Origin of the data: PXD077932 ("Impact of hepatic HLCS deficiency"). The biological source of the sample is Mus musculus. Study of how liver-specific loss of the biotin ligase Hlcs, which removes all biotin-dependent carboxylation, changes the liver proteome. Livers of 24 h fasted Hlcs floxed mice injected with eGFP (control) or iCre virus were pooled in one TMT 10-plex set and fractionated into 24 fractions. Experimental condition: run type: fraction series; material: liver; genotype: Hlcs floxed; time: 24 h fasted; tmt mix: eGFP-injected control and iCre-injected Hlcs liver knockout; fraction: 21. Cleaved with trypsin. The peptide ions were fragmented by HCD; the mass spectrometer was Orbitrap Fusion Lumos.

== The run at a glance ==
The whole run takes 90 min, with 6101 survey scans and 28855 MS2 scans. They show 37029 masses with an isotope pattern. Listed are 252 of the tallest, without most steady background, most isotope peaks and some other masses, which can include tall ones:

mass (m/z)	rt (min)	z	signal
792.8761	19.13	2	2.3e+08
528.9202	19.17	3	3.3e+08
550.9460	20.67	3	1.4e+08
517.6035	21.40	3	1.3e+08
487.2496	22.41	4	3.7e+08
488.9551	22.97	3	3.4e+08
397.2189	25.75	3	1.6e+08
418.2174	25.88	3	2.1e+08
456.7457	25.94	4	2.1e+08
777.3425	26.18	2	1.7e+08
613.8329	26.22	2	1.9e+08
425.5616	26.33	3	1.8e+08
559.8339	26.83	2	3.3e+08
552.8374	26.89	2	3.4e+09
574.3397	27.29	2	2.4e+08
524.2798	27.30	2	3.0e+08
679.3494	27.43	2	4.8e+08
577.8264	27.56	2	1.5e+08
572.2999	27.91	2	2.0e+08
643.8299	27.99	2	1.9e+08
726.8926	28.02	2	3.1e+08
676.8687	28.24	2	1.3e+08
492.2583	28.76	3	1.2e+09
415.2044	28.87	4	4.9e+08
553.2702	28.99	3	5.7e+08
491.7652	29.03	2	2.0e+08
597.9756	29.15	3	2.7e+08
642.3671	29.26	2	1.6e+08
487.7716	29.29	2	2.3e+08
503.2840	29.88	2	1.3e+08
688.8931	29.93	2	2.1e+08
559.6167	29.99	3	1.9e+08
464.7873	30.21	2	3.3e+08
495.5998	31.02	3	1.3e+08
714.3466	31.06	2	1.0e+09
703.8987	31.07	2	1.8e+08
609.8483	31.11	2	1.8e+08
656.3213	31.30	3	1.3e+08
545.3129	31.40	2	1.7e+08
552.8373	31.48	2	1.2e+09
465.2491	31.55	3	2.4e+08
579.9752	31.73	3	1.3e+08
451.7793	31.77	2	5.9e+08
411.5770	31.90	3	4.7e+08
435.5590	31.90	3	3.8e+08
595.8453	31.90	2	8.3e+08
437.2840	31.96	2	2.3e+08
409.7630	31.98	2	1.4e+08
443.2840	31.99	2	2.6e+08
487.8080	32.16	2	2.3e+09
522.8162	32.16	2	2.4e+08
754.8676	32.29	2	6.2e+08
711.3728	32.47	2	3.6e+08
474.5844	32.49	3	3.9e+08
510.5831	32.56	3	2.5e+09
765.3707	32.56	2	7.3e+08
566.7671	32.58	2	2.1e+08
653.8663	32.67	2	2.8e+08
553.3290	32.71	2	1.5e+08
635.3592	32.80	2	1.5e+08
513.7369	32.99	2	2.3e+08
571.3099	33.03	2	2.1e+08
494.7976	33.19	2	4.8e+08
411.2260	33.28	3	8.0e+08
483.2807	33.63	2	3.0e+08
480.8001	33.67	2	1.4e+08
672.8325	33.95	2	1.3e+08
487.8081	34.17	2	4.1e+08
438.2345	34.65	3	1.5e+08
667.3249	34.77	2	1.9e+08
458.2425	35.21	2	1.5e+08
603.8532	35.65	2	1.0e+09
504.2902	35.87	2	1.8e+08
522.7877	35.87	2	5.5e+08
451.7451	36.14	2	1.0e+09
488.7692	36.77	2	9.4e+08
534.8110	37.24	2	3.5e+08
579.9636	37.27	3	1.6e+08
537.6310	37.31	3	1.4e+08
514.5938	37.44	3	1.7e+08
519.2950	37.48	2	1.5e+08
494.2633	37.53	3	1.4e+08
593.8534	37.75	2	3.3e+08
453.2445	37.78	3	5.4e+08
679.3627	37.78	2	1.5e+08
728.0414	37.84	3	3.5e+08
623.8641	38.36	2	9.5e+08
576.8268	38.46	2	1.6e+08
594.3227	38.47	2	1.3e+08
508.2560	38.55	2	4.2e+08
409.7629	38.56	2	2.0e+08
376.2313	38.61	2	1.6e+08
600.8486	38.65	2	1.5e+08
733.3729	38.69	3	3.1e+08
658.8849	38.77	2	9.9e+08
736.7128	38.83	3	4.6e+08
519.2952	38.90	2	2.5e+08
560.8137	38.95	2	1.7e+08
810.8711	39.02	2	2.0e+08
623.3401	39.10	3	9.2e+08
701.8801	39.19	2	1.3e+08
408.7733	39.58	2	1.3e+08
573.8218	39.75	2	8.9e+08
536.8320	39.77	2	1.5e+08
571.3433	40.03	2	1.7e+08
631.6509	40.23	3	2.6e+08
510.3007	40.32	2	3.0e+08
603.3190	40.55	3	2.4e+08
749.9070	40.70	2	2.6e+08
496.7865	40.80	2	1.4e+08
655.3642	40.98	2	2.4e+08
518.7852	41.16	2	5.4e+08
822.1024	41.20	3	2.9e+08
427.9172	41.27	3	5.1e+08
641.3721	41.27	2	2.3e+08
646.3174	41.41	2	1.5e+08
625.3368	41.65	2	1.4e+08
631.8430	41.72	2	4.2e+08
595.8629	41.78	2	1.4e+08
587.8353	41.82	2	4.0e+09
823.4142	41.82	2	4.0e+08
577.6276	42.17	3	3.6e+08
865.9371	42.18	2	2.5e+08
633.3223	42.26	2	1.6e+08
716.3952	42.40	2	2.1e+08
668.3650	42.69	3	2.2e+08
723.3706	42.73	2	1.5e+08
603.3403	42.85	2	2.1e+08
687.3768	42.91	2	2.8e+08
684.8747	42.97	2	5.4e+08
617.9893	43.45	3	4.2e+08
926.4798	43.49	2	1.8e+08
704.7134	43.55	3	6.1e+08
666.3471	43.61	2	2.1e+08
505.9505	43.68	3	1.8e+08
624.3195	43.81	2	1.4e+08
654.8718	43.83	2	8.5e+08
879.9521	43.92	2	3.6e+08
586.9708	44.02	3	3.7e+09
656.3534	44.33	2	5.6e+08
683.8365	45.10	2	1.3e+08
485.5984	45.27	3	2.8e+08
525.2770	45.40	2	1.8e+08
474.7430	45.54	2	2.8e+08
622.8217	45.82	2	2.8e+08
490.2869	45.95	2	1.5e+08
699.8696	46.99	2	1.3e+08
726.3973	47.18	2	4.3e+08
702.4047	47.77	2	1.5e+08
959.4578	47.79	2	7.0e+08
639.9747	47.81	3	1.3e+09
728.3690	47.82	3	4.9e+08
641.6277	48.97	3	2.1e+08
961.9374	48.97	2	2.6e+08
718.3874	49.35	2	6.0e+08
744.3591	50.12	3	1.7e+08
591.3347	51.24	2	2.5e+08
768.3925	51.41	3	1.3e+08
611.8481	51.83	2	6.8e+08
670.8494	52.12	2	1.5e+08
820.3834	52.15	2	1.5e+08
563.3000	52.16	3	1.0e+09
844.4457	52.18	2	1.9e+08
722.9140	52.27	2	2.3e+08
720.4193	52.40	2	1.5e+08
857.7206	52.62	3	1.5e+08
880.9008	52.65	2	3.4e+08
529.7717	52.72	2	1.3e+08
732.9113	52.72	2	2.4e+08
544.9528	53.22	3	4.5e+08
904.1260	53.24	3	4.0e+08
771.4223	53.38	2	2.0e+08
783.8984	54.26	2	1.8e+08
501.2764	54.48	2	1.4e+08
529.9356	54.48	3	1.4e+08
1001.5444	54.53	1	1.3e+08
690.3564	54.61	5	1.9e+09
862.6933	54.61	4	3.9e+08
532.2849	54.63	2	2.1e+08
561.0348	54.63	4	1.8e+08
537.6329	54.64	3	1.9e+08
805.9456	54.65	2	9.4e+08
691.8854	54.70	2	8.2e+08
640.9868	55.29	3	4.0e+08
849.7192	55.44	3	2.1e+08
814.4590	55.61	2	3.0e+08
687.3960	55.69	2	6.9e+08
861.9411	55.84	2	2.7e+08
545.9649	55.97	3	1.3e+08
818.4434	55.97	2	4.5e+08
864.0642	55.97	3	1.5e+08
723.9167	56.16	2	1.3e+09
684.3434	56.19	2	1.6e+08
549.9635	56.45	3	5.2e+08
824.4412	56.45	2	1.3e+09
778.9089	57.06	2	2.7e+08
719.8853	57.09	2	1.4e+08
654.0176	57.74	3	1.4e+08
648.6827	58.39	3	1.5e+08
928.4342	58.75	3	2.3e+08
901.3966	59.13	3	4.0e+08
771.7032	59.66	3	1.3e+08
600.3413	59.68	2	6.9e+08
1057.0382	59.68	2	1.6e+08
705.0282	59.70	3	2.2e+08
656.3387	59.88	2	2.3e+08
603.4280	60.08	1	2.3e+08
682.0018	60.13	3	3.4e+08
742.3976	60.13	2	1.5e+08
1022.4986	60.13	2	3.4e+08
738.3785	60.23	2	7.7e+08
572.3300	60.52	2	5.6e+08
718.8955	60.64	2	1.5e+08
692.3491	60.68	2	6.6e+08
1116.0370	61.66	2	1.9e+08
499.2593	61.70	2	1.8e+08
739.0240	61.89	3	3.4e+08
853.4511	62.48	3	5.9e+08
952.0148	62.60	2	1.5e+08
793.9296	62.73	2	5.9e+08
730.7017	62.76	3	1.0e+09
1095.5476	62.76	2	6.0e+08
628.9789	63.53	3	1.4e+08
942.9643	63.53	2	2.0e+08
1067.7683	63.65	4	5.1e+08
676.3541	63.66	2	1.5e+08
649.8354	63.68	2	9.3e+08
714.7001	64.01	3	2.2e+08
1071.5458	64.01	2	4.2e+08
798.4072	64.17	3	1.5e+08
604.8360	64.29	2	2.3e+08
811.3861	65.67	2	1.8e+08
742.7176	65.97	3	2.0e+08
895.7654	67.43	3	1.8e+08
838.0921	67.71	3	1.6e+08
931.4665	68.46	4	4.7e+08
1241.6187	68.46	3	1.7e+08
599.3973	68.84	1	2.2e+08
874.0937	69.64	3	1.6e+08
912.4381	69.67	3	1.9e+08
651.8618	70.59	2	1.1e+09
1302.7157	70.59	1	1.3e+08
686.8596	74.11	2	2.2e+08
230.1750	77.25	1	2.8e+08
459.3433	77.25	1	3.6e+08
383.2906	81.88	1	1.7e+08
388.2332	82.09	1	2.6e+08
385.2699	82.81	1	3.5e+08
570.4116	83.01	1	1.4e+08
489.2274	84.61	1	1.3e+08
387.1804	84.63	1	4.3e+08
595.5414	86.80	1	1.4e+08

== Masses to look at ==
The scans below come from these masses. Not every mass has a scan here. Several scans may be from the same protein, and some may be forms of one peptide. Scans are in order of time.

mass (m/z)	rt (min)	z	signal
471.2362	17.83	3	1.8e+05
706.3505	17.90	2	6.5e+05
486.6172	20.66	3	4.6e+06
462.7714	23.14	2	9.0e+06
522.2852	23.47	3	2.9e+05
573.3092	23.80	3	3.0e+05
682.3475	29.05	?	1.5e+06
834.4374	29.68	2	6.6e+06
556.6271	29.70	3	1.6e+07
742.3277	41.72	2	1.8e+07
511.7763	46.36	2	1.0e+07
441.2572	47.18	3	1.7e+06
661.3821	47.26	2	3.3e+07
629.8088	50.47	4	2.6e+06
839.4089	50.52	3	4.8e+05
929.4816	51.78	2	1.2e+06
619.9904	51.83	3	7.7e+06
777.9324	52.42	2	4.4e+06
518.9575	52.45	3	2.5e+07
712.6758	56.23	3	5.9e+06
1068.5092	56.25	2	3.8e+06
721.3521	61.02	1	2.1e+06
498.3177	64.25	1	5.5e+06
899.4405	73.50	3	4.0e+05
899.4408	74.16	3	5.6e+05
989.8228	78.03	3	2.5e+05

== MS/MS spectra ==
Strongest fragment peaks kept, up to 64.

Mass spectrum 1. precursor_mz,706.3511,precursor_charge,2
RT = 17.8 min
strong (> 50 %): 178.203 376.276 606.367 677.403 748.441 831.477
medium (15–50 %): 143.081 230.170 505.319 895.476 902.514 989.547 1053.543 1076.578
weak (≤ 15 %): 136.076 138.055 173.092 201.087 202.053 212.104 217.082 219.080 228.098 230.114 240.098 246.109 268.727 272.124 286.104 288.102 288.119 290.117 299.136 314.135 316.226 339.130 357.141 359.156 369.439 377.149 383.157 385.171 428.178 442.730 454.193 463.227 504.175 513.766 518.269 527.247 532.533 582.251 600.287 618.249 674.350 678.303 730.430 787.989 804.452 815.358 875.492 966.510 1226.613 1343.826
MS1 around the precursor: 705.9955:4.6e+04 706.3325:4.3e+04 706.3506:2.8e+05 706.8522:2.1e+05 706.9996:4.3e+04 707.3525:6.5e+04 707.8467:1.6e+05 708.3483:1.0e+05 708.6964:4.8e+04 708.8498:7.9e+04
Annotated peaks: y1+ at 376.276 | y2+ at 505.319 | y3+ at 606.367 | y4+ at 677.403 | y5+ at 748.441 | y6+ at 895.476 | y7+ at 966.510 | y8+ at 1053.543 | b2+ at 143.081 | b3+ at 272.124 | b4+ at 359.156 | y5-H2O+ at 730.430 | y6-CH4SO+ at 831.477 | y7-CH4SO+ at 902.514 | y8-CH4SO+ at 989.547 | y8-H2O++ at 518.269 | y9-CH4SO+ at 1076.578 | b5-H2O+ at 428.178 | prec-CH4SO++ at 674.350 | int AT at 173.092 | int AE at 201.087 | int ES at 217.082 | int AM[Oxidation] at 219.080 | int SSA-H2O at 228.098 | int SSA at 246.109 | int AES at 288.119 | int AM[Oxidation]A at 290.117 | int SAM[Oxidation]A at 377.149 | intact tag at 230.170
Assignment: AAESSAM[Oxidation]AATEK[TMT6plex]
Reliability: very high
Source protein: NADH dehydrogenase [ubiquinone] 1 alpha subcomplex subunit 7 (Ndufa7, Q9Z1P6)

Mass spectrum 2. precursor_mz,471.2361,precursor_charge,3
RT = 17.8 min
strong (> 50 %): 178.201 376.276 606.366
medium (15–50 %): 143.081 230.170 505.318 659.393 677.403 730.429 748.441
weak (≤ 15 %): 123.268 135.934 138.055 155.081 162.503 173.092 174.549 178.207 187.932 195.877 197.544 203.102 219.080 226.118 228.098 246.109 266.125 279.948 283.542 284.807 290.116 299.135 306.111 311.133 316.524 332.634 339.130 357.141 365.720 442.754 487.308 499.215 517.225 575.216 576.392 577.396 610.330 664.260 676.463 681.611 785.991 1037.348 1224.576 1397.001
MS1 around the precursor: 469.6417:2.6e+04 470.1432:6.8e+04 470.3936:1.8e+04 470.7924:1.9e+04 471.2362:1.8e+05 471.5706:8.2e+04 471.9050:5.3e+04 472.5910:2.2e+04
The same neutral mass as scan 1, in a different charge state and at about the same time. Recurring here: that scan's b2+, y1+, y2+, y3+, y4+ and y5+.
Annotated peaks: y1+ at 376.276 | y2+ at 505.318 | y3+ at 606.366 | y4+ at 677.403 | y5+ at 748.441 | b2+ at 143.081 | b6+ at 517.225 | b7+ at 664.260 | y2-H2O+ at 487.308 | y4-H2O+ at 659.393 | y5-H2O+ at 730.429 | y5-H2O++ at 365.720 | b6-H2O+ at 499.215 | int AT-H2O at 155.081 | int AT at 173.092 | int AM[Oxidation] at 219.080 | int SSA-H2O at 228.098 | int SSA at 246.109 | int AM[Oxidation]A at 290.116 | int SAM[Oxidation] at 306.111 | intact tag at 230.170
Assignment: AAESSAM[Oxidation]AATEK[TMT6plex]
Reliability: very high
Source protein: NADH dehydrogenase [ubiquinone] 1 alpha subcomplex subunit 7 (Ndufa7, Q9Z1P6)

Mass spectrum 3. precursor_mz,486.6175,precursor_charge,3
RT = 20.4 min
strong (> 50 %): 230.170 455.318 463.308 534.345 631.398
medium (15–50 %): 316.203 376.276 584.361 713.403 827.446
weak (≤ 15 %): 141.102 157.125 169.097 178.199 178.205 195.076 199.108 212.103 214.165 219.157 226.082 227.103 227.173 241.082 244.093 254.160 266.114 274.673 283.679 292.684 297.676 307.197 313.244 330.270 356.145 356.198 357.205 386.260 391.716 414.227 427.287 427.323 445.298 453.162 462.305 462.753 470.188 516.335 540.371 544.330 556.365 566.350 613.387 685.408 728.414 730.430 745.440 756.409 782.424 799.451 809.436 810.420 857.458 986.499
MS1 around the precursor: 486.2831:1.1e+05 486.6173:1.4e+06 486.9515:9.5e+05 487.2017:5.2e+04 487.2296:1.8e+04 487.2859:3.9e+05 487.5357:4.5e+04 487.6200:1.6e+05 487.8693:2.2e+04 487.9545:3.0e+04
Annotated peaks: y1+ at 376.276 | y2+ at 463.308 | y3+ at 534.345 | y4+ at 631.398 | y4++ at 316.203 | y5+ at 745.440 | b2+ at 455.318 | b3+ at 584.361 | b3++ at 292.684 | b4+ at 713.403 | b4++ at 357.205 | b5+ at 827.446 | b5++ at 414.227 | b6++ at 462.753 | y2-H2O+ at 445.298 | y3-H2O+ at 516.335 | y4-H2O+ at 613.387 | y4-H2O++ at 307.197 | y5-NH3+ at 728.414 | y6-NH3+ at 857.458 | y7-NH3+ at 986.499 | b2-H2O++ at 219.157 | b3-H2O+ at 566.350 | b3-H2O++ at 283.679 | b5-H2O+ at 809.436 | b5-NH3+ at 810.420 | a1+ at 330.270 | a2+ at 427.323 | a3+ at 556.365 | a4+ at 685.408 | a5+ at 799.451 | int PA-CO at 141.102 | int PA at 169.097 | int PE-CO at 199.108 | int NP at 212.103 | int EN-H2O at 226.082 | int PE at 227.103 | int EN at 244.093 | int PEE at 356.145 | int PEEN at 470.188 | intact tag at 230.170
Assignment: K[TMT6plex]PEENPASK[TMT6plex]
Reliability: high
Other possibilities: [TMT6plex]-KPEENPASK[TMT6plex], very low
Source protein: Eukaryotic translation initiation factor 4B (Eif4b, Q8BGD9)

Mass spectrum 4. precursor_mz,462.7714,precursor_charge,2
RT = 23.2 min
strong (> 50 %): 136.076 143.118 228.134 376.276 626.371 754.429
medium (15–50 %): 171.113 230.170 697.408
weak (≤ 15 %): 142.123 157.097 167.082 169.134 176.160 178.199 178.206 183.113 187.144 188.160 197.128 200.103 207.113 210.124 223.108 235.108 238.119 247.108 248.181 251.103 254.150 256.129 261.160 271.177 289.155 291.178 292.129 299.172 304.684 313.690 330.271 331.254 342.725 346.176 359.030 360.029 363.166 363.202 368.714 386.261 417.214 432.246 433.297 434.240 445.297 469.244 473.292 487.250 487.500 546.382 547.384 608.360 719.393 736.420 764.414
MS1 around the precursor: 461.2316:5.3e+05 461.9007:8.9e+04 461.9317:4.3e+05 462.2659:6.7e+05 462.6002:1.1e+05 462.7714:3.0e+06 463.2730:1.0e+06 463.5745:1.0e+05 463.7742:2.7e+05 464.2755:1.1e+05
Annotated peaks: y1+ at 376.276 | y3+ at 626.371 | y4+ at 697.408 | y5+ at 754.429 | b2+ at 171.113 | b3+ at 228.134 | b4+ at 299.172 | y2-H2O+ at 445.297 | y3-H2O+ at 608.360 | y5-H2O+ at 736.420 | y5-H2O++ at 368.714 | b3-H2O+ at 210.124 | a2+ at 143.118 | a4+ at 271.177 | int VG at 157.097 | int AY-CO at 207.113 | int YS-CO at 223.108 | int AY at 235.108 | int YS at 251.103 | int GAY at 292.129 | imm(Y) at 136.076 | intact tag at 230.170
Assignment: AVGAYSK[TMT6plex]
Reliability: high
Source protein: Protease 1 (P15636, Achromobacter lyticus), a common contaminant

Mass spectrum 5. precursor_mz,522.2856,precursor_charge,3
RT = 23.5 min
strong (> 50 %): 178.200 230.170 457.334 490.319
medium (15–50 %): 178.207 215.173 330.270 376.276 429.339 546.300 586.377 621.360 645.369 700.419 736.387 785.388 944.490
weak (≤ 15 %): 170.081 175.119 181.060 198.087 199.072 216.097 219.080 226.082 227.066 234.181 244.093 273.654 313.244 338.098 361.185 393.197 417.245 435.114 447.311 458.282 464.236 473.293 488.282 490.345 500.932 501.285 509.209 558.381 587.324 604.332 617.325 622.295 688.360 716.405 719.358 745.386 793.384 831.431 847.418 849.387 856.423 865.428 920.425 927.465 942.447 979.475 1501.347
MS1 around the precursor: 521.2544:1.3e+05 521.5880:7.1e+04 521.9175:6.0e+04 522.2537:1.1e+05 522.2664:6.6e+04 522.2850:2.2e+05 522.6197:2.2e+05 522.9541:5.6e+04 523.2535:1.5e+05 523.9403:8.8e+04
Annotated peaks: y1+ at 376.276 | y2+ at 490.319 | y3+ at 621.360 | y4+ at 736.387 | y5+ at 865.428 | y6+ at 979.475 | b2+ at 457.334 | b3+ at 586.377 | b4+ at 700.419 | b6+ at 944.490 | y2-NH3+ at 473.293 | y3-NH3+ at 604.332 | y4-NH3+ at 719.358 | y5-H2O+ at 847.418 | b6-NH3+ at 927.465 | b6-NH3++ at 464.236 | a1+ at 330.270 | a2+ at 429.339 | a3+ at 558.381 | int EN-CO at 216.097 | int EN-H2O at 226.082 | int EN at 244.093 | intact tag at 230.170
Assignment: K[TMT6plex]VENEDMNK[TMT6plex]
Reliability: moderate
Other possibilities: [TMT6plex]-KVENEDMNK[TMT6plex], very low
Source protein: Septin-2 (Septin2, P42208)

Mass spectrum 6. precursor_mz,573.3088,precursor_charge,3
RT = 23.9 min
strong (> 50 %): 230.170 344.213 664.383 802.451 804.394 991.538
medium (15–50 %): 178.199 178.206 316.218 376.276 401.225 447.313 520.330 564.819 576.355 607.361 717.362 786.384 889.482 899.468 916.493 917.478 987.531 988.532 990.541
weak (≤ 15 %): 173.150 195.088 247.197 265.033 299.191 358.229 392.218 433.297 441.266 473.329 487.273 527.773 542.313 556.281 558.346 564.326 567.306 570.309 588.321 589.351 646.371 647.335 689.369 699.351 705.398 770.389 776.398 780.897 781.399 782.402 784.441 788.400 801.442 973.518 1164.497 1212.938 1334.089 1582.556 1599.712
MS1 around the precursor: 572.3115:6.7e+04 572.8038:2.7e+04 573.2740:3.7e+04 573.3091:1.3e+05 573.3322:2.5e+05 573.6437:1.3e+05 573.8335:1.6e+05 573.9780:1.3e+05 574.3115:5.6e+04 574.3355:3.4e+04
Annotated peaks: y1+ at 376.276 | y2+ at 433.297 | y3+ at 520.330 | y4+ at 607.361 | y5+ at 664.383 | y6+ at 801.442 | y6++ at 401.225 | b1+ at 358.229 | b2+ at 487.273 | b3+ at 588.321 | b4+ at 717.362 | b5+ at 804.394 | b6+ at 917.478 | b7++ at 527.773 | b8++ at 556.281 | y4-H2O+ at 589.351 | y5-H2O+ at 646.371 | y6-H2O++ at 392.218 | b3-H2O+ at 570.309 | b4-H2O+ at 699.351 | b5-H2O+ at 786.384 | b6-H2O+ at 899.468 | a4+ at 689.369 | a5+ at 776.398 | a6+ at 889.482 | prec-H2O+++ at 567.306 | int HG at 195.088 | intact tag at 230.170
Assignment: [TMT6plex]-QETESLHGSSGK[TMT6plex]
Reliability: very high
Source protein: Exocyst complex component 1 (Exoc1, Q8R3S6)

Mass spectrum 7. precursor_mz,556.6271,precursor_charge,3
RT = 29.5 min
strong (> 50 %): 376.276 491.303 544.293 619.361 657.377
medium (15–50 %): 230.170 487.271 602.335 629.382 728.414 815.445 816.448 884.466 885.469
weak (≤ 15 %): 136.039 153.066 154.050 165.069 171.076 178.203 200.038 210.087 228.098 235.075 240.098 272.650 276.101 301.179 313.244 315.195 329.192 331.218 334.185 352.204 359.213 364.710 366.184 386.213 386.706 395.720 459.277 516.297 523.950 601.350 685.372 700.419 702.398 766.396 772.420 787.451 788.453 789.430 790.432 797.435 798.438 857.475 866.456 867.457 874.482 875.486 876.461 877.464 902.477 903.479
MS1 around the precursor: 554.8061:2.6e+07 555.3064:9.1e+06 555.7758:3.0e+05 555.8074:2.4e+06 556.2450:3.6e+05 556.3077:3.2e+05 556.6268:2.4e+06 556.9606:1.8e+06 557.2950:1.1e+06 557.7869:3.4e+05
Annotated peaks: y1+ at 376.276 | y2+ at 491.303 | y3+ at 619.361 | y4+ at 766.396 | b1+ at 359.213 | b2+ at 487.271 | b3+ at 544.293 | b4+ at 657.377 | b5+ at 728.414 | b6+ at 815.445 | b7+ at 902.477 | y3-H2O+ at 601.350 | y3-NH3+ at 602.335 | y3-H2O++ at 301.179 | y4-CH4SO+ at 702.398 | y5-CH4SO+ at 789.430 | y6-CH4SO+ at 876.461 | b6-H2O+ at 797.435 | b7-H2O+ at 884.466 | a1+ at 331.218 | a2+ at 459.277 | a3+ at 516.297 | a4+ at 629.382 | a5+ at 700.419 | a6+ at 787.451 | a7+ at 874.482 | int SM[Oxidation] at 235.075 | int M[Oxidation]Q at 276.101 | intact tag at 230.170 | b6+ isotope at 816.448 | y6-CH4SO+ isotope at 877.464 | b7-H2O+ isotope at 885.469
Assignment: [TMT6plex]-EQGIASSM[Oxidation]QDK[TMT6plex]
Reliability: very high
Source protein: 7-alpha-hydroxycholest-4-en-3-one 12-alpha-hydroxylase (Cyp8b1, O88962)

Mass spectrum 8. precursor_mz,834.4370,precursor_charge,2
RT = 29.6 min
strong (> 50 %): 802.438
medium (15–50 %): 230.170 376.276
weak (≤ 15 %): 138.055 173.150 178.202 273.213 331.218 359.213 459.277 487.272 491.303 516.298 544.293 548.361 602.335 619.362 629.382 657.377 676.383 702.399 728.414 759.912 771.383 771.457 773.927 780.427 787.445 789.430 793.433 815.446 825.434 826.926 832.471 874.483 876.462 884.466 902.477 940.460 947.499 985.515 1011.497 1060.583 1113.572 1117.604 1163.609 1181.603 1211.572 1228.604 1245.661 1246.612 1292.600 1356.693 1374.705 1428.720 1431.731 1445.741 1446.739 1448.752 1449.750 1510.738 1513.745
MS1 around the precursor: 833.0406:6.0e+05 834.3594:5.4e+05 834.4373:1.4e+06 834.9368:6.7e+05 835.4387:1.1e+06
The same neutral mass as scan 7, in a different charge state and at about the same time. The peaks in common include scan 7's b3+, b4+, b5+, b6+, b7+, y1+, y2+ and y3+.
Annotated peaks: y1+ at 376.276 | y2+ at 491.303 | y3+ at 619.362 | y6+ at 940.460 | y7+ at 1011.497 | y9+ at 1181.603 | b1+ at 359.213 | b2+ at 487.272 | b3+ at 544.293 | b4+ at 657.377 | b5+ at 728.414 | b6+ at 815.446 | b7+ at 902.477 | b10+ at 1292.600 | y3-NH3+ at 602.335 | y4-CH4SO+ at 702.399 | y5-CH4SO+ at 789.430 | y6-CH4SO+ at 876.462 | y7-CH4SO+ at 947.499 | y8-CH4SO+ at 1060.583 | y9-CH4SO+ at 1117.604 | y10-CH4SO+ at 1245.661 | b7-H2O+ at 884.466 | b8-CH4SO+ at 985.515 | b9-CH4SO+ at 1113.572 | b10-CH4SO+ at 1228.604 | a1+ at 331.218 | a2+ at 459.277 | a3+ at 516.298 | a4+ at 629.382 | a7+ at 874.483 | prec-CH4SO++ at 802.438 | prec-H2O++ at 825.434 | intact tag at 230.170
Assignment: [TMT6plex]-EQGIASSM[Oxidation]QDK[TMT6plex]
Reliability: very high
Source protein: 7-alpha-hydroxycholest-4-en-3-one 12-alpha-hydroxylase (Cyp8b1, O88962)

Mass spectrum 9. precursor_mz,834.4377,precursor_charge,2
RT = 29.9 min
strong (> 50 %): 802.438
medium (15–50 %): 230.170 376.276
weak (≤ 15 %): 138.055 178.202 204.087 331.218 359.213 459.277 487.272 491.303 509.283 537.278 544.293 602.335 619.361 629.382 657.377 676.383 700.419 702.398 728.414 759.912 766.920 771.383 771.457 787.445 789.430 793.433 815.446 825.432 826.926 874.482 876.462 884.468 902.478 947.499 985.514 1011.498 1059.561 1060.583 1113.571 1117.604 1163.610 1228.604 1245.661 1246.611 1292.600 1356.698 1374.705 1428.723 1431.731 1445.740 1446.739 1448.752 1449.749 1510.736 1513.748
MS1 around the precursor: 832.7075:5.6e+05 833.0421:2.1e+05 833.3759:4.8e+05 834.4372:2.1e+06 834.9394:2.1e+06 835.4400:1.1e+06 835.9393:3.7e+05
Same neutral mass as scan 7, in a different charge state and at about the same time. Recurring here: scan 7's b3+, b4+, b5+, b6+, b7+, y1+, y2+ and y3+.
Annotated peaks: y1+ at 376.276 | y2+ at 491.303 | y3+ at 619.361 | y7+ at 1011.498 | b1+ at 359.213 | b2+ at 487.272 | b3+ at 544.293 | b4+ at 657.377 | b5+ at 728.414 | b6+ at 815.446 | b7+ at 902.478 | b10+ at 1292.600 | y3-NH3+ at 602.335 | y4-CH4SO+ at 702.398 | y5-CH4SO+ at 789.430 | y6-CH4SO+ at 876.462 | y7-CH4SO+ at 947.499 | y8-CH4SO+ at 1060.583 | y9-CH4SO+ at 1117.604 | y10-CH4SO+ at 1245.661 | b7-H2O+ at 884.468 | b8-CH4SO+ at 985.514 | b9-CH4SO+ at 1113.571 | b10-CH4SO+ at 1228.604 | a1+ at 331.218 | a2+ at 459.277 | a4+ at 629.382 | a5+ at 700.419 | a7+ at 874.482 | prec-CH4SO++ at 802.438 | prec-H2O++ at 825.432 | intact tag at 230.170
Assignment: [TMT6plex]-EQGIASSM[Oxidation]QDK[TMT6plex]
Reliability: very high
Source protein: 7-alpha-hydroxycholest-4-en-3-one 12-alpha-hydroxylase (Cyp8b1, O88962)

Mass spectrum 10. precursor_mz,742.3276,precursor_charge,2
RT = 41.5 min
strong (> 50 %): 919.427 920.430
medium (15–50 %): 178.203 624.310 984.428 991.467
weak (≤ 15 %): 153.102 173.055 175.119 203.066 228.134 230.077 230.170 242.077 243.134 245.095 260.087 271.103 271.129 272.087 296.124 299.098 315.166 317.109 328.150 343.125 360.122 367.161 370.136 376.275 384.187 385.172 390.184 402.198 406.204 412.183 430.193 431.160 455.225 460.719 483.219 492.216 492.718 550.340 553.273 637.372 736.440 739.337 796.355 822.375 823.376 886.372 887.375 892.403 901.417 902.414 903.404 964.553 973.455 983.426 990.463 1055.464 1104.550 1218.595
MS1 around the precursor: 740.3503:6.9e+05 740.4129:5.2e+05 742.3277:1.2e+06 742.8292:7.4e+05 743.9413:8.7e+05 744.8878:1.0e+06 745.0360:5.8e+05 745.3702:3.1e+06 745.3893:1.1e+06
Annotated peaks: y1+ at 175.119 | y4+ at 406.204 | y5+ at 553.273 | y6+ at 624.310 | y7+ at 739.337 | y8+ at 886.372 | y9+ at 983.426 | y9++ at 492.216 | b2+ at 203.066 | b3+ at 260.087 | b4+ at 317.109 | b5+ at 430.193 | y8-CH4SO+ at 822.375 | y9-CH4SO+ at 919.427 | y10-CH4SO+ at 990.463 | b3-H2O+ at 242.077 | b4-H2O+ at 299.098 | b5-H2O+ at 412.183 | b6-H2O+ at 483.219 | a5+ at 402.198 | int GGL at 228.134 | int DGG at 230.077 | int PM[Oxidation]D at 360.122 | int APM[Oxidation]D at 431.160
Assignment: SDGGLAPM[Oxidation]DAFSGSR
Reliability: very high
Source protein: 5-oxoprolinase (Oplah, Q8K010)

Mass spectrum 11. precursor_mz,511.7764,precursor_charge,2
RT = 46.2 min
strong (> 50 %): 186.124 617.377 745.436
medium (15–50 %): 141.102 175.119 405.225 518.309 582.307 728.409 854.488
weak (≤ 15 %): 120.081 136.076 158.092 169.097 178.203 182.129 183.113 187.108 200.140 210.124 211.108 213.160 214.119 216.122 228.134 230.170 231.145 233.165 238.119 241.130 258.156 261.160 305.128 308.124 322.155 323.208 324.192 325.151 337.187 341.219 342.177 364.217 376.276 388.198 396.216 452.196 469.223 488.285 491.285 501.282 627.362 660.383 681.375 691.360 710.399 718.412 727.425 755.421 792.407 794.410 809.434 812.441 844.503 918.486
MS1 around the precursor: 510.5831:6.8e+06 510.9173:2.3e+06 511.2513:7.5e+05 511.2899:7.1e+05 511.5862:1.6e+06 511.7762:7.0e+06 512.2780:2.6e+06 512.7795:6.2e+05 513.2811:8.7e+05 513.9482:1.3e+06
Annotated peaks: y1+ at 175.119 | y2+ at 322.155 | y3+ at 469.223 | y4+ at 582.307 | y5+ at 681.375 | y6+ at 809.434 | y6++ at 405.225 | b2+ at 214.119 | b3+ at 342.177 | y1-NH3+ at 158.092 | y2-CH4SO+ at 258.156 | y2-NH3+ at 305.128 | y3-NH3+ at 452.196 | y4-CH4SO+ at 518.309 | y5-CH4SO+ at 617.377 | y6-CH4SO+ at 745.436 | y6-NH3+ at 792.407 | y7-CH4SO+ at 844.503 | b3-NH3+ at 325.151 | a2+ at 186.124 | int QVL at 341.219 | int QVLF at 488.285 | imm(F) at 120.081
Assignment: NVQVLFM[Oxidation]R
Reliability: very high
Source protein: 5-oxoprolinase (Oplah, Q8K010)

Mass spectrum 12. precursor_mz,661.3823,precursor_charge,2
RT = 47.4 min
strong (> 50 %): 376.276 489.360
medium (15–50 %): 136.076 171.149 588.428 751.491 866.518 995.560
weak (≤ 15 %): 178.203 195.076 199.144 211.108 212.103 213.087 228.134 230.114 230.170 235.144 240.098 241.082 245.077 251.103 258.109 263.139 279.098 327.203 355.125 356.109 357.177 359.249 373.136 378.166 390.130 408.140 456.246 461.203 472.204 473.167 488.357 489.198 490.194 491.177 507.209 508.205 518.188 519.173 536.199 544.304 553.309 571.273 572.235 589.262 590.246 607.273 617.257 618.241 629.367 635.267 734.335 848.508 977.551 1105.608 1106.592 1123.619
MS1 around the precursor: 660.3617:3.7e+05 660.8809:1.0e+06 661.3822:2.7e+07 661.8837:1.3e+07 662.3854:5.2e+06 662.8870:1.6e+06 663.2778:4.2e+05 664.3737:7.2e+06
Annotated peaks: y1+ at 376.276 | y2+ at 489.360 | y3+ at 588.428 | y4+ at 751.491 | y5+ at 866.518 | y6+ at 995.560 | y7+ at 1123.619 | b2+ at 199.144 | b3+ at 327.203 | b4+ at 456.246 | b5+ at 571.273 | b6+ at 734.335 | y1-NH3+ at 359.249 | y5-H2O+ at 848.508 | y6-H2O+ at 977.551 | y7-H2O+ at 1105.608 | y7-NH3+ at 1106.592 | y7-H2O++ at 553.309 | a2+ at 171.149 | int VQ at 228.134 | int QE-CO at 230.114 | int YV-CO at 235.144 | int QE-H2O at 240.098 | int ED at 245.077 | int DY-CO at 251.103 | int QE at 258.109 | int YV at 263.139 | int DY at 279.098 | int QED-H2O at 355.125 | int VQE at 357.177 | int QED at 373.136 | int DYV at 378.166 | int EDY-H2O at 390.130 | int EDY at 408.140 | int VQED at 472.204 | int EDYV at 507.209 | int QEDY at 536.199 | imm(Y) at 136.076 | intact tag at 230.170
Assignment: VVQEDYVLK[TMT6plex]
Reliability: very high
Source protein: 7-alpha-hydroxycholest-4-en-3-one 12-alpha-hydroxylase (Cyp8b1, O88962)

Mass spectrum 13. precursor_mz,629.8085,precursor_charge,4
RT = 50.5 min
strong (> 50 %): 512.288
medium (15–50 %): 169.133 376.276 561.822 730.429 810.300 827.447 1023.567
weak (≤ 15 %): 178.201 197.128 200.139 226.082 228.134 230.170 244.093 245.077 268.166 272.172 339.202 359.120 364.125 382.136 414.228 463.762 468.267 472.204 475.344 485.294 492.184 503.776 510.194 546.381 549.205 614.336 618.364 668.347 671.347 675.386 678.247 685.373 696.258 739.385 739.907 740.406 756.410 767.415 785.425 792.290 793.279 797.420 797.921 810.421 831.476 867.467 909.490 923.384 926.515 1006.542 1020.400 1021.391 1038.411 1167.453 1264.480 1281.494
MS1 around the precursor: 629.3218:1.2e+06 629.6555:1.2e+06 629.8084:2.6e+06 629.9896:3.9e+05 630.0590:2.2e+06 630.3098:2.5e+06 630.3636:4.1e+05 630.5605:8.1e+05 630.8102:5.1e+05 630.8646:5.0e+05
Annotated peaks: y2+ at 272.172 | y4+ at 485.294 | y5+ at 614.336 | y6+ at 685.373 | y7+ at 756.410 | y8+ at 827.447 | y8++ at 414.228 | y9+ at 926.515 | y9++ at 463.762 | y10+ at 1023.567 | y10++ at 512.288 | y11++ at 561.822 | y12++ at 618.364 | y13++ at 675.386 | y14++ at 739.907 | y15++ at 797.420 | b2+ at 245.077 | b3+ at 382.136 | b4+ at 510.194 | b6+ at 696.258 | b7+ at 810.300 | b8+ at 923.384 | b9+ at 1038.411 | b10+ at 1167.453 | b11+ at 1281.494 | y4-NH3+ at 468.267 | y6-NH3+ at 668.347 | y7-NH3+ at 739.385 | y8-NH3+ at 810.421 | y9-NH3+ at 909.490 | y10-NH3+ at 1006.542 | y10-NH3++ at 503.776 | b3-H2O+ at 364.125 | b4-H2O+ at 492.184 | b5-H2O+ at 549.205 | b6-H2O+ at 678.247 | b7-H2O+ at 792.290 | b7-NH3+ at 793.279 | b9-H2O+ at 1020.400 | b9-NH3+ at 1021.391 | b11-NH3+ at 1264.480 | int VP-CO at 169.133 | int VP at 197.128 | int NL-CO at 200.139 | int EN-H2O at 226.082 | int NL at 228.134 | int EN at 244.093 | int PVA at 268.166 | int PVAA at 339.202 | int DEN at 359.120 | int ENLD at 472.204 | y14++ isotope at 740.406 | y15++ isotope at 797.921
Assignment: EDHQGENLDENLVPVAAAEGRPR
Reliability: very high
Source protein: E3 ubiquitin-protein ligase AMFR (Amfr, Q9R049)

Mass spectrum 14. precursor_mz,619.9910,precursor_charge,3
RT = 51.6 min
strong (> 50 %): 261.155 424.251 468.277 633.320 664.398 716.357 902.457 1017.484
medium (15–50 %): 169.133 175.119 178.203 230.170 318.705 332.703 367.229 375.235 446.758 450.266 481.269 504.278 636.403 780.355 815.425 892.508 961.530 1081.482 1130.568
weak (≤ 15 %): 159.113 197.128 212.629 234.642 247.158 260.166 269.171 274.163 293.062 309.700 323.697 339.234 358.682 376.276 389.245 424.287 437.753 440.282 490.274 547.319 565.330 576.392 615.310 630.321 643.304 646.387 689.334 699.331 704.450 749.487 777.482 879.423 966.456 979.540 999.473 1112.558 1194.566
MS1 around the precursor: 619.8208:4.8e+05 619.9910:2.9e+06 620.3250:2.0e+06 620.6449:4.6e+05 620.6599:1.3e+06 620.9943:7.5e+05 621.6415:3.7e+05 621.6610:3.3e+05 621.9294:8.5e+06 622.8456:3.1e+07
Annotated peaks: y1+ at 175.119 | y3+ at 375.235 | y4+ at 504.278 | y5+ at 633.320 | y6+ at 780.355 | y7+ at 879.423 | y8+ at 966.456 | y9+ at 1081.482 | y10+ at 1194.566 | b1+ at 367.229 | b2+ at 468.277 | b2++ at 234.642 | b3+ at 565.330 | b4+ at 664.398 | b4++ at 332.703 | b5+ at 777.482 | b5++ at 389.245 | b6+ at 892.508 | b6++ at 446.758 | b7+ at 979.540 | b7++ at 490.274 | y5-H2O+ at 615.310 | y6-CH4SO+ at 716.357 | y7-CH4SO+ at 815.425 | y8-CH4SO+ at 902.457 | y9-CH4SO+ at 1017.484 | y10-CH4SO+ at 1130.568 | b2-H2O+ at 450.266 | b3-H2O+ at 547.319 | b3-H2O++ at 274.163 | b4-H2O+ at 646.387 | b4-H2O++ at 323.697 | b6-H2O++ at 437.753 | b7-H2O+ at 961.530 | b7-H2O++ at 481.269 | a1+ at 339.234 | a2+ at 440.282 | a4+ at 636.403 | a5+ at 749.487 | int PV-CO at 169.133 | int PV at 197.128 | intact tag at 230.170
Assignment: [TMT6plex]-HTPVLDSVM[Oxidation]EESLR
Reliability: very high
Source protein: 7-alpha-hydroxycholest-4-en-3-one 12-alpha-hydroxylase (Cyp8b1, O88962)

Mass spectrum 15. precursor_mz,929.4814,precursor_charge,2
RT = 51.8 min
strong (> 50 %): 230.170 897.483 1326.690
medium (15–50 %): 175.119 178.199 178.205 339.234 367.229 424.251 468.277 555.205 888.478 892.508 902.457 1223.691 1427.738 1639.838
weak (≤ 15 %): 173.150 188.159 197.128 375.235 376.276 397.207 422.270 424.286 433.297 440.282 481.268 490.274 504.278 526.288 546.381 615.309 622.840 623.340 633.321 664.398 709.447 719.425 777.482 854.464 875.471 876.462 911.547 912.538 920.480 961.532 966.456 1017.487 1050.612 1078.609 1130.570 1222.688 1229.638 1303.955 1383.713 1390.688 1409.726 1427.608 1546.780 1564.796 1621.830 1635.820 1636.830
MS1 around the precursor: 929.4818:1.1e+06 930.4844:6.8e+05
The same neutral mass as scan 14, in a different charge state and at about the same time. Shared peaks include scan 14's b5+, b6+, b7++, y1+, y3+, y4+, y5+ and y8+.
Annotated peaks: y1+ at 175.119 | y3+ at 375.235 | y4+ at 504.278 | y5+ at 633.321 | y8+ at 966.456 | y12+ at 1390.688 | b1+ at 367.229 | b2+ at 468.277 | b4+ at 664.398 | b5+ at 777.482 | b6+ at 892.508 | b7++ at 490.274 | b8+ at 1078.609 | y5-H2O+ at 615.309 | y8-CH4SO+ at 902.457 | y9-CH4SO+ at 1017.487 | y10-CH4SO+ at 1130.570 | y11-CH4SO+ at 1229.638 | y12-CH4SO+ at 1326.690 | y13-CH4SO+ at 1427.738 | b7-H2O+ at 961.532 | b7-H2O++ at 481.268 | a1+ at 339.234 | a2+ at 440.282 | a8+ at 1050.612 | prec-CH4SO++ at 897.483 | prec-H2O++ at 920.480 | intact tag at 230.170
Assignment: [TMT6plex]-HTPVLDSVM[Oxidation]EESLR
Reliability: very high
Source protein: 7-alpha-hydroxycholest-4-en-3-one 12-alpha-hydroxylase (Cyp8b1, O88962)

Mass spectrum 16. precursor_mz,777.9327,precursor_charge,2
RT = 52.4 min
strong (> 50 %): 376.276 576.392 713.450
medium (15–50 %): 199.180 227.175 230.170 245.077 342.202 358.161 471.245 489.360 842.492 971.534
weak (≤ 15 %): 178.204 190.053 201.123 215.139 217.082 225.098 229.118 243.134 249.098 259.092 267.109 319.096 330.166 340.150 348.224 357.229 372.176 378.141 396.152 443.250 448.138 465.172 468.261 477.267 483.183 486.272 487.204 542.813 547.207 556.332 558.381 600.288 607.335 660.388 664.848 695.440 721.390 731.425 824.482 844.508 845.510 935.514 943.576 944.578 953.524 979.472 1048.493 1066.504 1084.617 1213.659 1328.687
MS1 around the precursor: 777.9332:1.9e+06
Annotated peaks: y1+ at 376.276 | y2+ at 489.360 | y3+ at 576.392 | y4+ at 713.450 | y5+ at 842.492 | y6+ at 971.534 | y6++ at 486.272 | y7+ at 1084.617 | y7++ at 542.813 | y8+ at 1213.659 | y8++ at 607.335 | y9+ at 1328.687 | y9++ at 664.848 | y10++ at 721.390 | b2+ at 227.175 | b3+ at 342.202 | b4+ at 471.245 | b8+ at 979.472 | b9+ at 1066.504 | y3-H2O+ at 558.381 | y4-H2O+ at 695.440 | y5-H2O+ at 824.482 | y6-H2O+ at 953.524 | y6-H2O++ at 477.267 | b9-H2O+ at 1048.493 | a2+ at 199.180 | a4+ at 443.250 | int SI at 201.123 | int EI-CO at 215.139 | int DE-CO at 217.082 | int HS at 225.098 | int LD at 229.118 | int EI at 243.134 | int DE at 245.077 | int EH-H2O at 249.098 | int EE at 259.092 | int EH at 267.109 | int LDE-H2O at 340.150 | int LDE at 358.161 | int EIE at 372.176 | int EEH-H2O at 378.141 | int EEH at 396.152 | int EEHS at 483.183 | int DEIE at 487.204 | intact tag at 230.170
Assignment: ILDEIEEHSIK[TMT6plex]
Reliability: very high
Source protein: Septin-2 (Septin2, P42208)

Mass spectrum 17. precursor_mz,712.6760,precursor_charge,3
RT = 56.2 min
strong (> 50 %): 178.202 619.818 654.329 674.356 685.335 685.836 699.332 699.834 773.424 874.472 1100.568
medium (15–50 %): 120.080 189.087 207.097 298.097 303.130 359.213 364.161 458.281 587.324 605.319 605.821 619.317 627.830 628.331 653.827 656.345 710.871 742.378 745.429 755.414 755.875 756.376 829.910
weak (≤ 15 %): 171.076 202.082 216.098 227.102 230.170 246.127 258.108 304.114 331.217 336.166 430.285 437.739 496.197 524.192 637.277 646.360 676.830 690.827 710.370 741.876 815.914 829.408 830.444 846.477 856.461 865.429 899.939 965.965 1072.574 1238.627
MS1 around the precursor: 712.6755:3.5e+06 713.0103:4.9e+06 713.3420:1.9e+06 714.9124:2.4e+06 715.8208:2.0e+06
Annotated peaks: y2+ at 207.097 | b1+ at 359.213 | b2+ at 458.281 | b3+ at 587.324 | b4+ at 674.356 | b5+ at 773.424 | b6+ at 874.472 | b8+ at 1100.568 | b9++ at 619.317 | b10++ at 699.332 | b11++ at 755.875 | b12++ at 829.408 | y2-H2O+ at 189.087 | y3-H2O+ at 303.130 | y3-NH3+ at 304.114 | b4-H2O+ at 656.345 | b5-H2O+ at 755.414 | b6-H2O+ at 856.461 | a1+ at 331.217 | a2+ at 430.285 | a4+ at 646.360 | a5+ at 745.429 | a6+ at 846.477 | a8+ at 1072.574 | int SN at 202.082 | int NT at 216.098 | int PE at 227.102 | int HC[Carbamidomethyl] at 298.097 | int PEH at 364.161 | int PEHC[Carbamidomethyl] at 524.192 | int PEHC[Carbamidomethyl]I at 637.277 | imm(F) at 120.080 | intact tag at 230.170 | b9++ isotope at 619.818 | b10++ isotope at 699.834
Assignment: [TMT6plex]-EVESVTPEHC[Carbamidomethyl]IFASNTS
Reliability: very high
Source protein: Trifunctional enzyme subunit alpha, mitochondrial (Hadha, Q8BMS1)

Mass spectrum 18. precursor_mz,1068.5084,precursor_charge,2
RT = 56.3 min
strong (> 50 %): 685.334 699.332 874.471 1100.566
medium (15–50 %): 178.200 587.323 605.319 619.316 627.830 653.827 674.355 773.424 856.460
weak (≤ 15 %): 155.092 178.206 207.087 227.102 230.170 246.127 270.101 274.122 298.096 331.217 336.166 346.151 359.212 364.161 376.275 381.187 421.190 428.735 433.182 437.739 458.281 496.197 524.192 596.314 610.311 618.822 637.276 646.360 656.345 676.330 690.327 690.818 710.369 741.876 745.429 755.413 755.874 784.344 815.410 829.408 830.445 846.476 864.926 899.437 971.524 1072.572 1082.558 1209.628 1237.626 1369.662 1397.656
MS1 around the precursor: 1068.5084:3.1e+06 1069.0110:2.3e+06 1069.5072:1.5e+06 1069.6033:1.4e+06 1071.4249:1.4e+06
Same neutral mass as scan 17, at another charge and at about the same time. Shared peaks include that scan's b4+, b5+, b6+, b8+, b9++, b10++, b11++ and b12++.
Annotated peaks: b1+ at 359.212 | b2+ at 458.281 | b3+ at 587.323 | b4+ at 674.355 | b5+ at 773.424 | b6+ at 874.471 | b7+ at 971.524 | b8+ at 1100.566 | b9+ at 1237.626 | b9++ at 619.316 | b10+ at 1397.656 | b10++ at 699.332 | b11++ at 755.874 | b12++ at 829.408 | b13++ at 864.926 | b4-H2O+ at 656.345 | b5-H2O+ at 755.413 | b6-H2O+ at 856.460 | b8-H2O+ at 1082.558 | b9-H2O++ at 610.311 | b10-H2O++ at 690.327 | b14-H2O++ at 899.437 | a1+ at 331.217 | a4+ at 646.360 | a5+ at 745.429 | a6+ at 846.476 | a8+ at 1072.572 | a9+ at 1209.628 | a10+ at 1369.662 | int PE at 227.102 | int C[Carbamidomethyl]I-CO at 246.127 | int HC[Carbamidomethyl]-CO at 270.101 | int C[Carbamidomethyl]I at 274.122 | int HC[Carbamidomethyl] at 298.096 | int PEH-H2O at 346.151 | int PEH at 364.161 | int C[Carbamidomethyl]IF at 421.190 | int PEHC[Carbamidomethyl] at 524.192 | int PEHC[Carbamidomethyl]I at 637.276 | int PEHC[Carbamidomethyl]IF at 784.344 | intact tag at 230.170
Assignment: [TMT6plex]-EVESVTPEHC[Carbamidomethyl]IFASNTS
Reliability: very high
Source protein: Trifunctional enzyme subunit alpha, mitochondrial (Hadha, Q8BMS1)

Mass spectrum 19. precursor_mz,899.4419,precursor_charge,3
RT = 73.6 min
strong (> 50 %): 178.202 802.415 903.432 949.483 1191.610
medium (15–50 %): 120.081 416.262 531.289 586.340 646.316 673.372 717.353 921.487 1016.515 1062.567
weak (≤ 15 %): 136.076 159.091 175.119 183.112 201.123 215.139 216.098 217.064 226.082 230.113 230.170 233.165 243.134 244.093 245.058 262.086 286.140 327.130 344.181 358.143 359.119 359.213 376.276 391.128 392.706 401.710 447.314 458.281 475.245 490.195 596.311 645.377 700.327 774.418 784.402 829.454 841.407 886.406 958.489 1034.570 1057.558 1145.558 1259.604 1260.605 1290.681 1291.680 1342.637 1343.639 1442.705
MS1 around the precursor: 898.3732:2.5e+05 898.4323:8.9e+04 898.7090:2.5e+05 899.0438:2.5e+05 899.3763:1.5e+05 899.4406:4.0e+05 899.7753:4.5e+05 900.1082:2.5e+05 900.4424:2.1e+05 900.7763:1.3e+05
Annotated peaks: y1+ at 175.119 | y3+ at 416.262 | y4+ at 531.289 | y5+ at 646.316 | y6+ at 717.353 | y7+ at 903.432 | y8+ at 1016.515 | y9+ at 1145.558 | y10+ at 1259.604 | b1+ at 359.213 | b2+ at 458.281 | b3+ at 586.340 | b4+ at 673.372 | b5+ at 802.415 | b6+ at 949.483 | b7+ at 1062.567 | b8+ at 1191.610 | b9+ at 1290.681 | y6-NH3+ at 700.327 | y7-NH3+ at 886.406 | y11-CH4SO+ at 1342.637 | b5-H2O+ at 784.402 | a4+ at 645.377 | a5+ at 774.418 | a6+ at 921.487 | a7+ at 1034.570 | int IE-CO at 215.139 | int QS at 216.098 | int NE-H2O at 226.082 | int IE at 243.134 | int NE at 244.093 | int M[Oxidation]N at 262.086 | int N[Deamidated]DQ at 359.119 | int M[Oxidation]NE at 391.128 | int EVM[Oxidation]N at 490.195 | imm(F) at 120.081 | imm(W) at 159.091 | intact tag at 230.170 | y10+ isotope at 1260.605 | b9+ isotope at 1291.680 | y11-CH4SO+ isotope at 1343.639
Assignment: [TMT6plex]-EVQSEFIEVM[Oxidation]NEIWAN[Deamidated]DQIR
Reliability: very high
Source protein: Trifunctional enzyme subunit alpha, mitochondrial (Hadha, Q8BMS1)

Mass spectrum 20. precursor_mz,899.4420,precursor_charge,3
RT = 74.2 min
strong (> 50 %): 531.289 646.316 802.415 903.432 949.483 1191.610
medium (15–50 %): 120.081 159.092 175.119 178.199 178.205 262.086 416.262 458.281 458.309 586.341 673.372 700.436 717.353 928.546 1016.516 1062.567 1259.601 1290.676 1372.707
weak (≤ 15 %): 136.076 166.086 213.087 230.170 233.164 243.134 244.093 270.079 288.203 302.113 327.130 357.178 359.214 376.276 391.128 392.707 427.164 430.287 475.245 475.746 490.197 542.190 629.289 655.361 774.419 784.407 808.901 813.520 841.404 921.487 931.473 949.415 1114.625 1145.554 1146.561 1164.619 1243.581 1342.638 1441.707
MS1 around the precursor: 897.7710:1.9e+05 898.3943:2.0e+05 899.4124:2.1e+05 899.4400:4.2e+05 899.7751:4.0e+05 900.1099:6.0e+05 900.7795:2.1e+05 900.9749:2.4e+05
The same precursor as scan 19. The peaks in common include that scan's y3+, y4+, y5+, y6+, y7+, y8+, y9+ and y10+.
Annotated peaks: y1+ at 175.119 | y2+ at 288.203 | y3+ at 416.262 | y4+ at 531.289 | y5+ at 646.316 | y6+ at 717.353 | y7+ at 903.432 | y8+ at 1016.516 | y9+ at 1145.554 | y10+ at 1259.601 | b1+ at 359.214 | b2+ at 458.281 | b3+ at 586.341 | b4+ at 673.372 | b5+ at 802.415 | b6+ at 949.483 | b7+ at 1062.567 | b8+ at 1191.610 | b9+ at 1290.676 | y5-NH3+ at 629.289 | y11-CH4SO+ at 1342.638 | y12-CH4SO+ at 1441.707 | b4-H2O+ at 655.361 | b5-H2O+ at 784.407 | b6-H2O+ at 931.473 | a2+ at 430.287 | a5+ at 774.419 | a6+ at 921.487 | int IE at 243.134 | int NE at 244.093 | int M[Oxidation]N at 262.086 | int NEI at 357.178 | int M[Oxidation]NE at 391.128 | int EVM[Oxidation]N at 490.197 | imm(F) at 120.081 | imm(W) at 159.092 | intact tag at 230.170 | y9+ isotope at 1146.561
Assignment: [TMT6plex]-EVQSEFIEVM[Oxidation]NEIWAN[Deamidated]DQIR
Reliability: very high
Source protein: Trifunctional enzyme subunit alpha, mitochondrial (Hadha, Q8BMS1)

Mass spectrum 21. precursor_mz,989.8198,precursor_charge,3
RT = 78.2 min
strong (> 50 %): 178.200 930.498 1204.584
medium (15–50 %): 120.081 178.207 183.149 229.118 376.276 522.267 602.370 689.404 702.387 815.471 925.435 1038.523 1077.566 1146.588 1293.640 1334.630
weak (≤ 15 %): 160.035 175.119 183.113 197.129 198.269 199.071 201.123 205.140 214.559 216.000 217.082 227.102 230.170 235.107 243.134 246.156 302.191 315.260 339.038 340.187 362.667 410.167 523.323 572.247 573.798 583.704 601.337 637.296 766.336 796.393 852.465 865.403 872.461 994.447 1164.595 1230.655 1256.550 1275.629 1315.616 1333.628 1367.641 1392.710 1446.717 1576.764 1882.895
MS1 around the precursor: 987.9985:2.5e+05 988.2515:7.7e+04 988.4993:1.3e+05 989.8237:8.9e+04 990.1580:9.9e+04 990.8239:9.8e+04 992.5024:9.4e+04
Annotated peaks: y1+ at 175.119 | y2+ at 246.156 | y4+ at 522.267 | y5+ at 637.296 | y6+ at 766.336 | y7+ at 865.403 | y8+ at 994.447 | y10+ at 1204.584 | y11+ at 1333.628 | y12+ at 1446.717 | b3+ at 601.337 | b4+ at 702.387 | b5+ at 815.471 | b6+ at 930.498 | b7+ at 1077.566 | b8+ at 1164.595 | b9+ at 1293.640 | b10+ at 1392.710 | y11-H2O+ at 1315.616 | b8-H2O+ at 1146.588 | b9-H2O+ at 1275.629 | a1+ at 315.260 | int SE-H2O at 199.071 | int LD-CO at 201.123 | int SE at 217.082 | int EP at 227.102 | int LD at 229.118 | int FS at 235.107 | int EL at 243.134 | int LEP at 340.187 | imm(F) at 120.081 | intact tag at 230.170
Assignment: [TMT6plex]-LEETLDFSEVELEPIEVEDFEAR
Reliability: very high
Source protein: E3 ubiquitin-protein ligase AMFR (Amfr, Q9R049)

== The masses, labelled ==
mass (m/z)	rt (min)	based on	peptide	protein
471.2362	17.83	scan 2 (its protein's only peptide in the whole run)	AAESSAM[Oxidation]AATEK[TMT6plex]	Ndufa7 (rests on one peptide)
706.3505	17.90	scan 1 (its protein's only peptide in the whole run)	AAESSAM[Oxidation]AATEK[TMT6plex]	Ndufa7 (rests on one peptide)
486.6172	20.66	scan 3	K[TMT6plex]PEENPASK[TMT6plex] (site uncertain)	Eif4b
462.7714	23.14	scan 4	AVGAYSK[TMT6plex]	Protease 1 (P15636) of Achromobacter lyticus, a contaminant
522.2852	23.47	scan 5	K[TMT6plex]VENEDMNK[TMT6plex] (site uncertain)	Septin2
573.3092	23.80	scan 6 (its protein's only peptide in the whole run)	[TMT6plex]-QETESLHGSSGK[TMT6plex]	Exoc1 (rests on one peptide)
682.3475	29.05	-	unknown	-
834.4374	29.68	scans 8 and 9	[TMT6plex]-EQGIASSM[Oxidation]QDK[TMT6plex]	Cyp8b1
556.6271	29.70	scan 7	[TMT6plex]-EQGIASSM[Oxidation]QDK[TMT6plex]	Cyp8b1
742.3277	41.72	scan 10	SDGGLAPM[Oxidation]DAFSGSR	Oplah
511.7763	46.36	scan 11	NVQVLFM[Oxidation]R	Oplah
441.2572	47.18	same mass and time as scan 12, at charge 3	VVQEDYVLK[TMT6plex]	Cyp8b1
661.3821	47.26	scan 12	VVQEDYVLK[TMT6plex]	Cyp8b1
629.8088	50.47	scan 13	EDHQGENLDENLVPVAAAEGRPR	Amfr
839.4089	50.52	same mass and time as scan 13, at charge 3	EDHQGENLDENLVPVAAAEGRPR	Amfr
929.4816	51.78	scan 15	[TMT6plex]-HTPVLDSVM[Oxidation]EESLR	Cyp8b1
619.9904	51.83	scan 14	[TMT6plex]-HTPVLDSVM[Oxidation]EESLR	Cyp8b1
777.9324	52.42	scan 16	ILDEIEEHSIK[TMT6plex]	Septin2
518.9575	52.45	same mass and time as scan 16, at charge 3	ILDEIEEHSIK[TMT6plex]	Septin2
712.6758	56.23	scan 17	[TMT6plex]-EVESVTPEHC[Carbamidomethyl]IFASNTS	Hadha
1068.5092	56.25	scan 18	[TMT6plex]-EVESVTPEHC[Carbamidomethyl]IFASNTS	Hadha
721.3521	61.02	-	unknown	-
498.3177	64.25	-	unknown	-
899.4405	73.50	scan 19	[TMT6plex]-EVQSEFIEVM[Oxidation]NEIWAN[Deamidated]DQIR	Hadha
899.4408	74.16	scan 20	[TMT6plex]-EVQSEFIEVM[Oxidation]NEIWAN[Deamidated]DQIR	Hadha
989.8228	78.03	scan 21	[TMT6plex]-LEETLDFSEVELEPIEVEDFEAR	Amfr

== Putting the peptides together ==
- Scans 5 and 16: 2 peptides of Septin-2 (Septin2, P42208). These scans cover residues 199-209 and 310-318 of its 361 residues.
- Scans 7, 8, 9, 12, 14 and 15: 3 peptides of 7-alpha-hydroxycholest-4-en-3-one 12-alpha-hydroxylase (Cyp8b1, O88962). These scans cover residues 263-273, 335-348 and 358-366 of its 500 residues.
- Scans 10 and 11: 2 peptides of 5-oxoprolinase (Oplah, Q8K010). These scans cover residues 262-284 of its 1288 residues.
- Scans 13 and 21: 2 peptides of E3 ubiquitin-protein ligase AMFR (Amfr, Q9R049). These scans cover residues 392-414 and 545-567 of its 643 residues.
- Scans 17, 18, 19 and 20: 2 peptides of Trifunctional enzyme subunit alpha, mitochondrial (Hadha, Q8BMS1). These scans cover residues 67-86 and 461-477 of its 763 residues.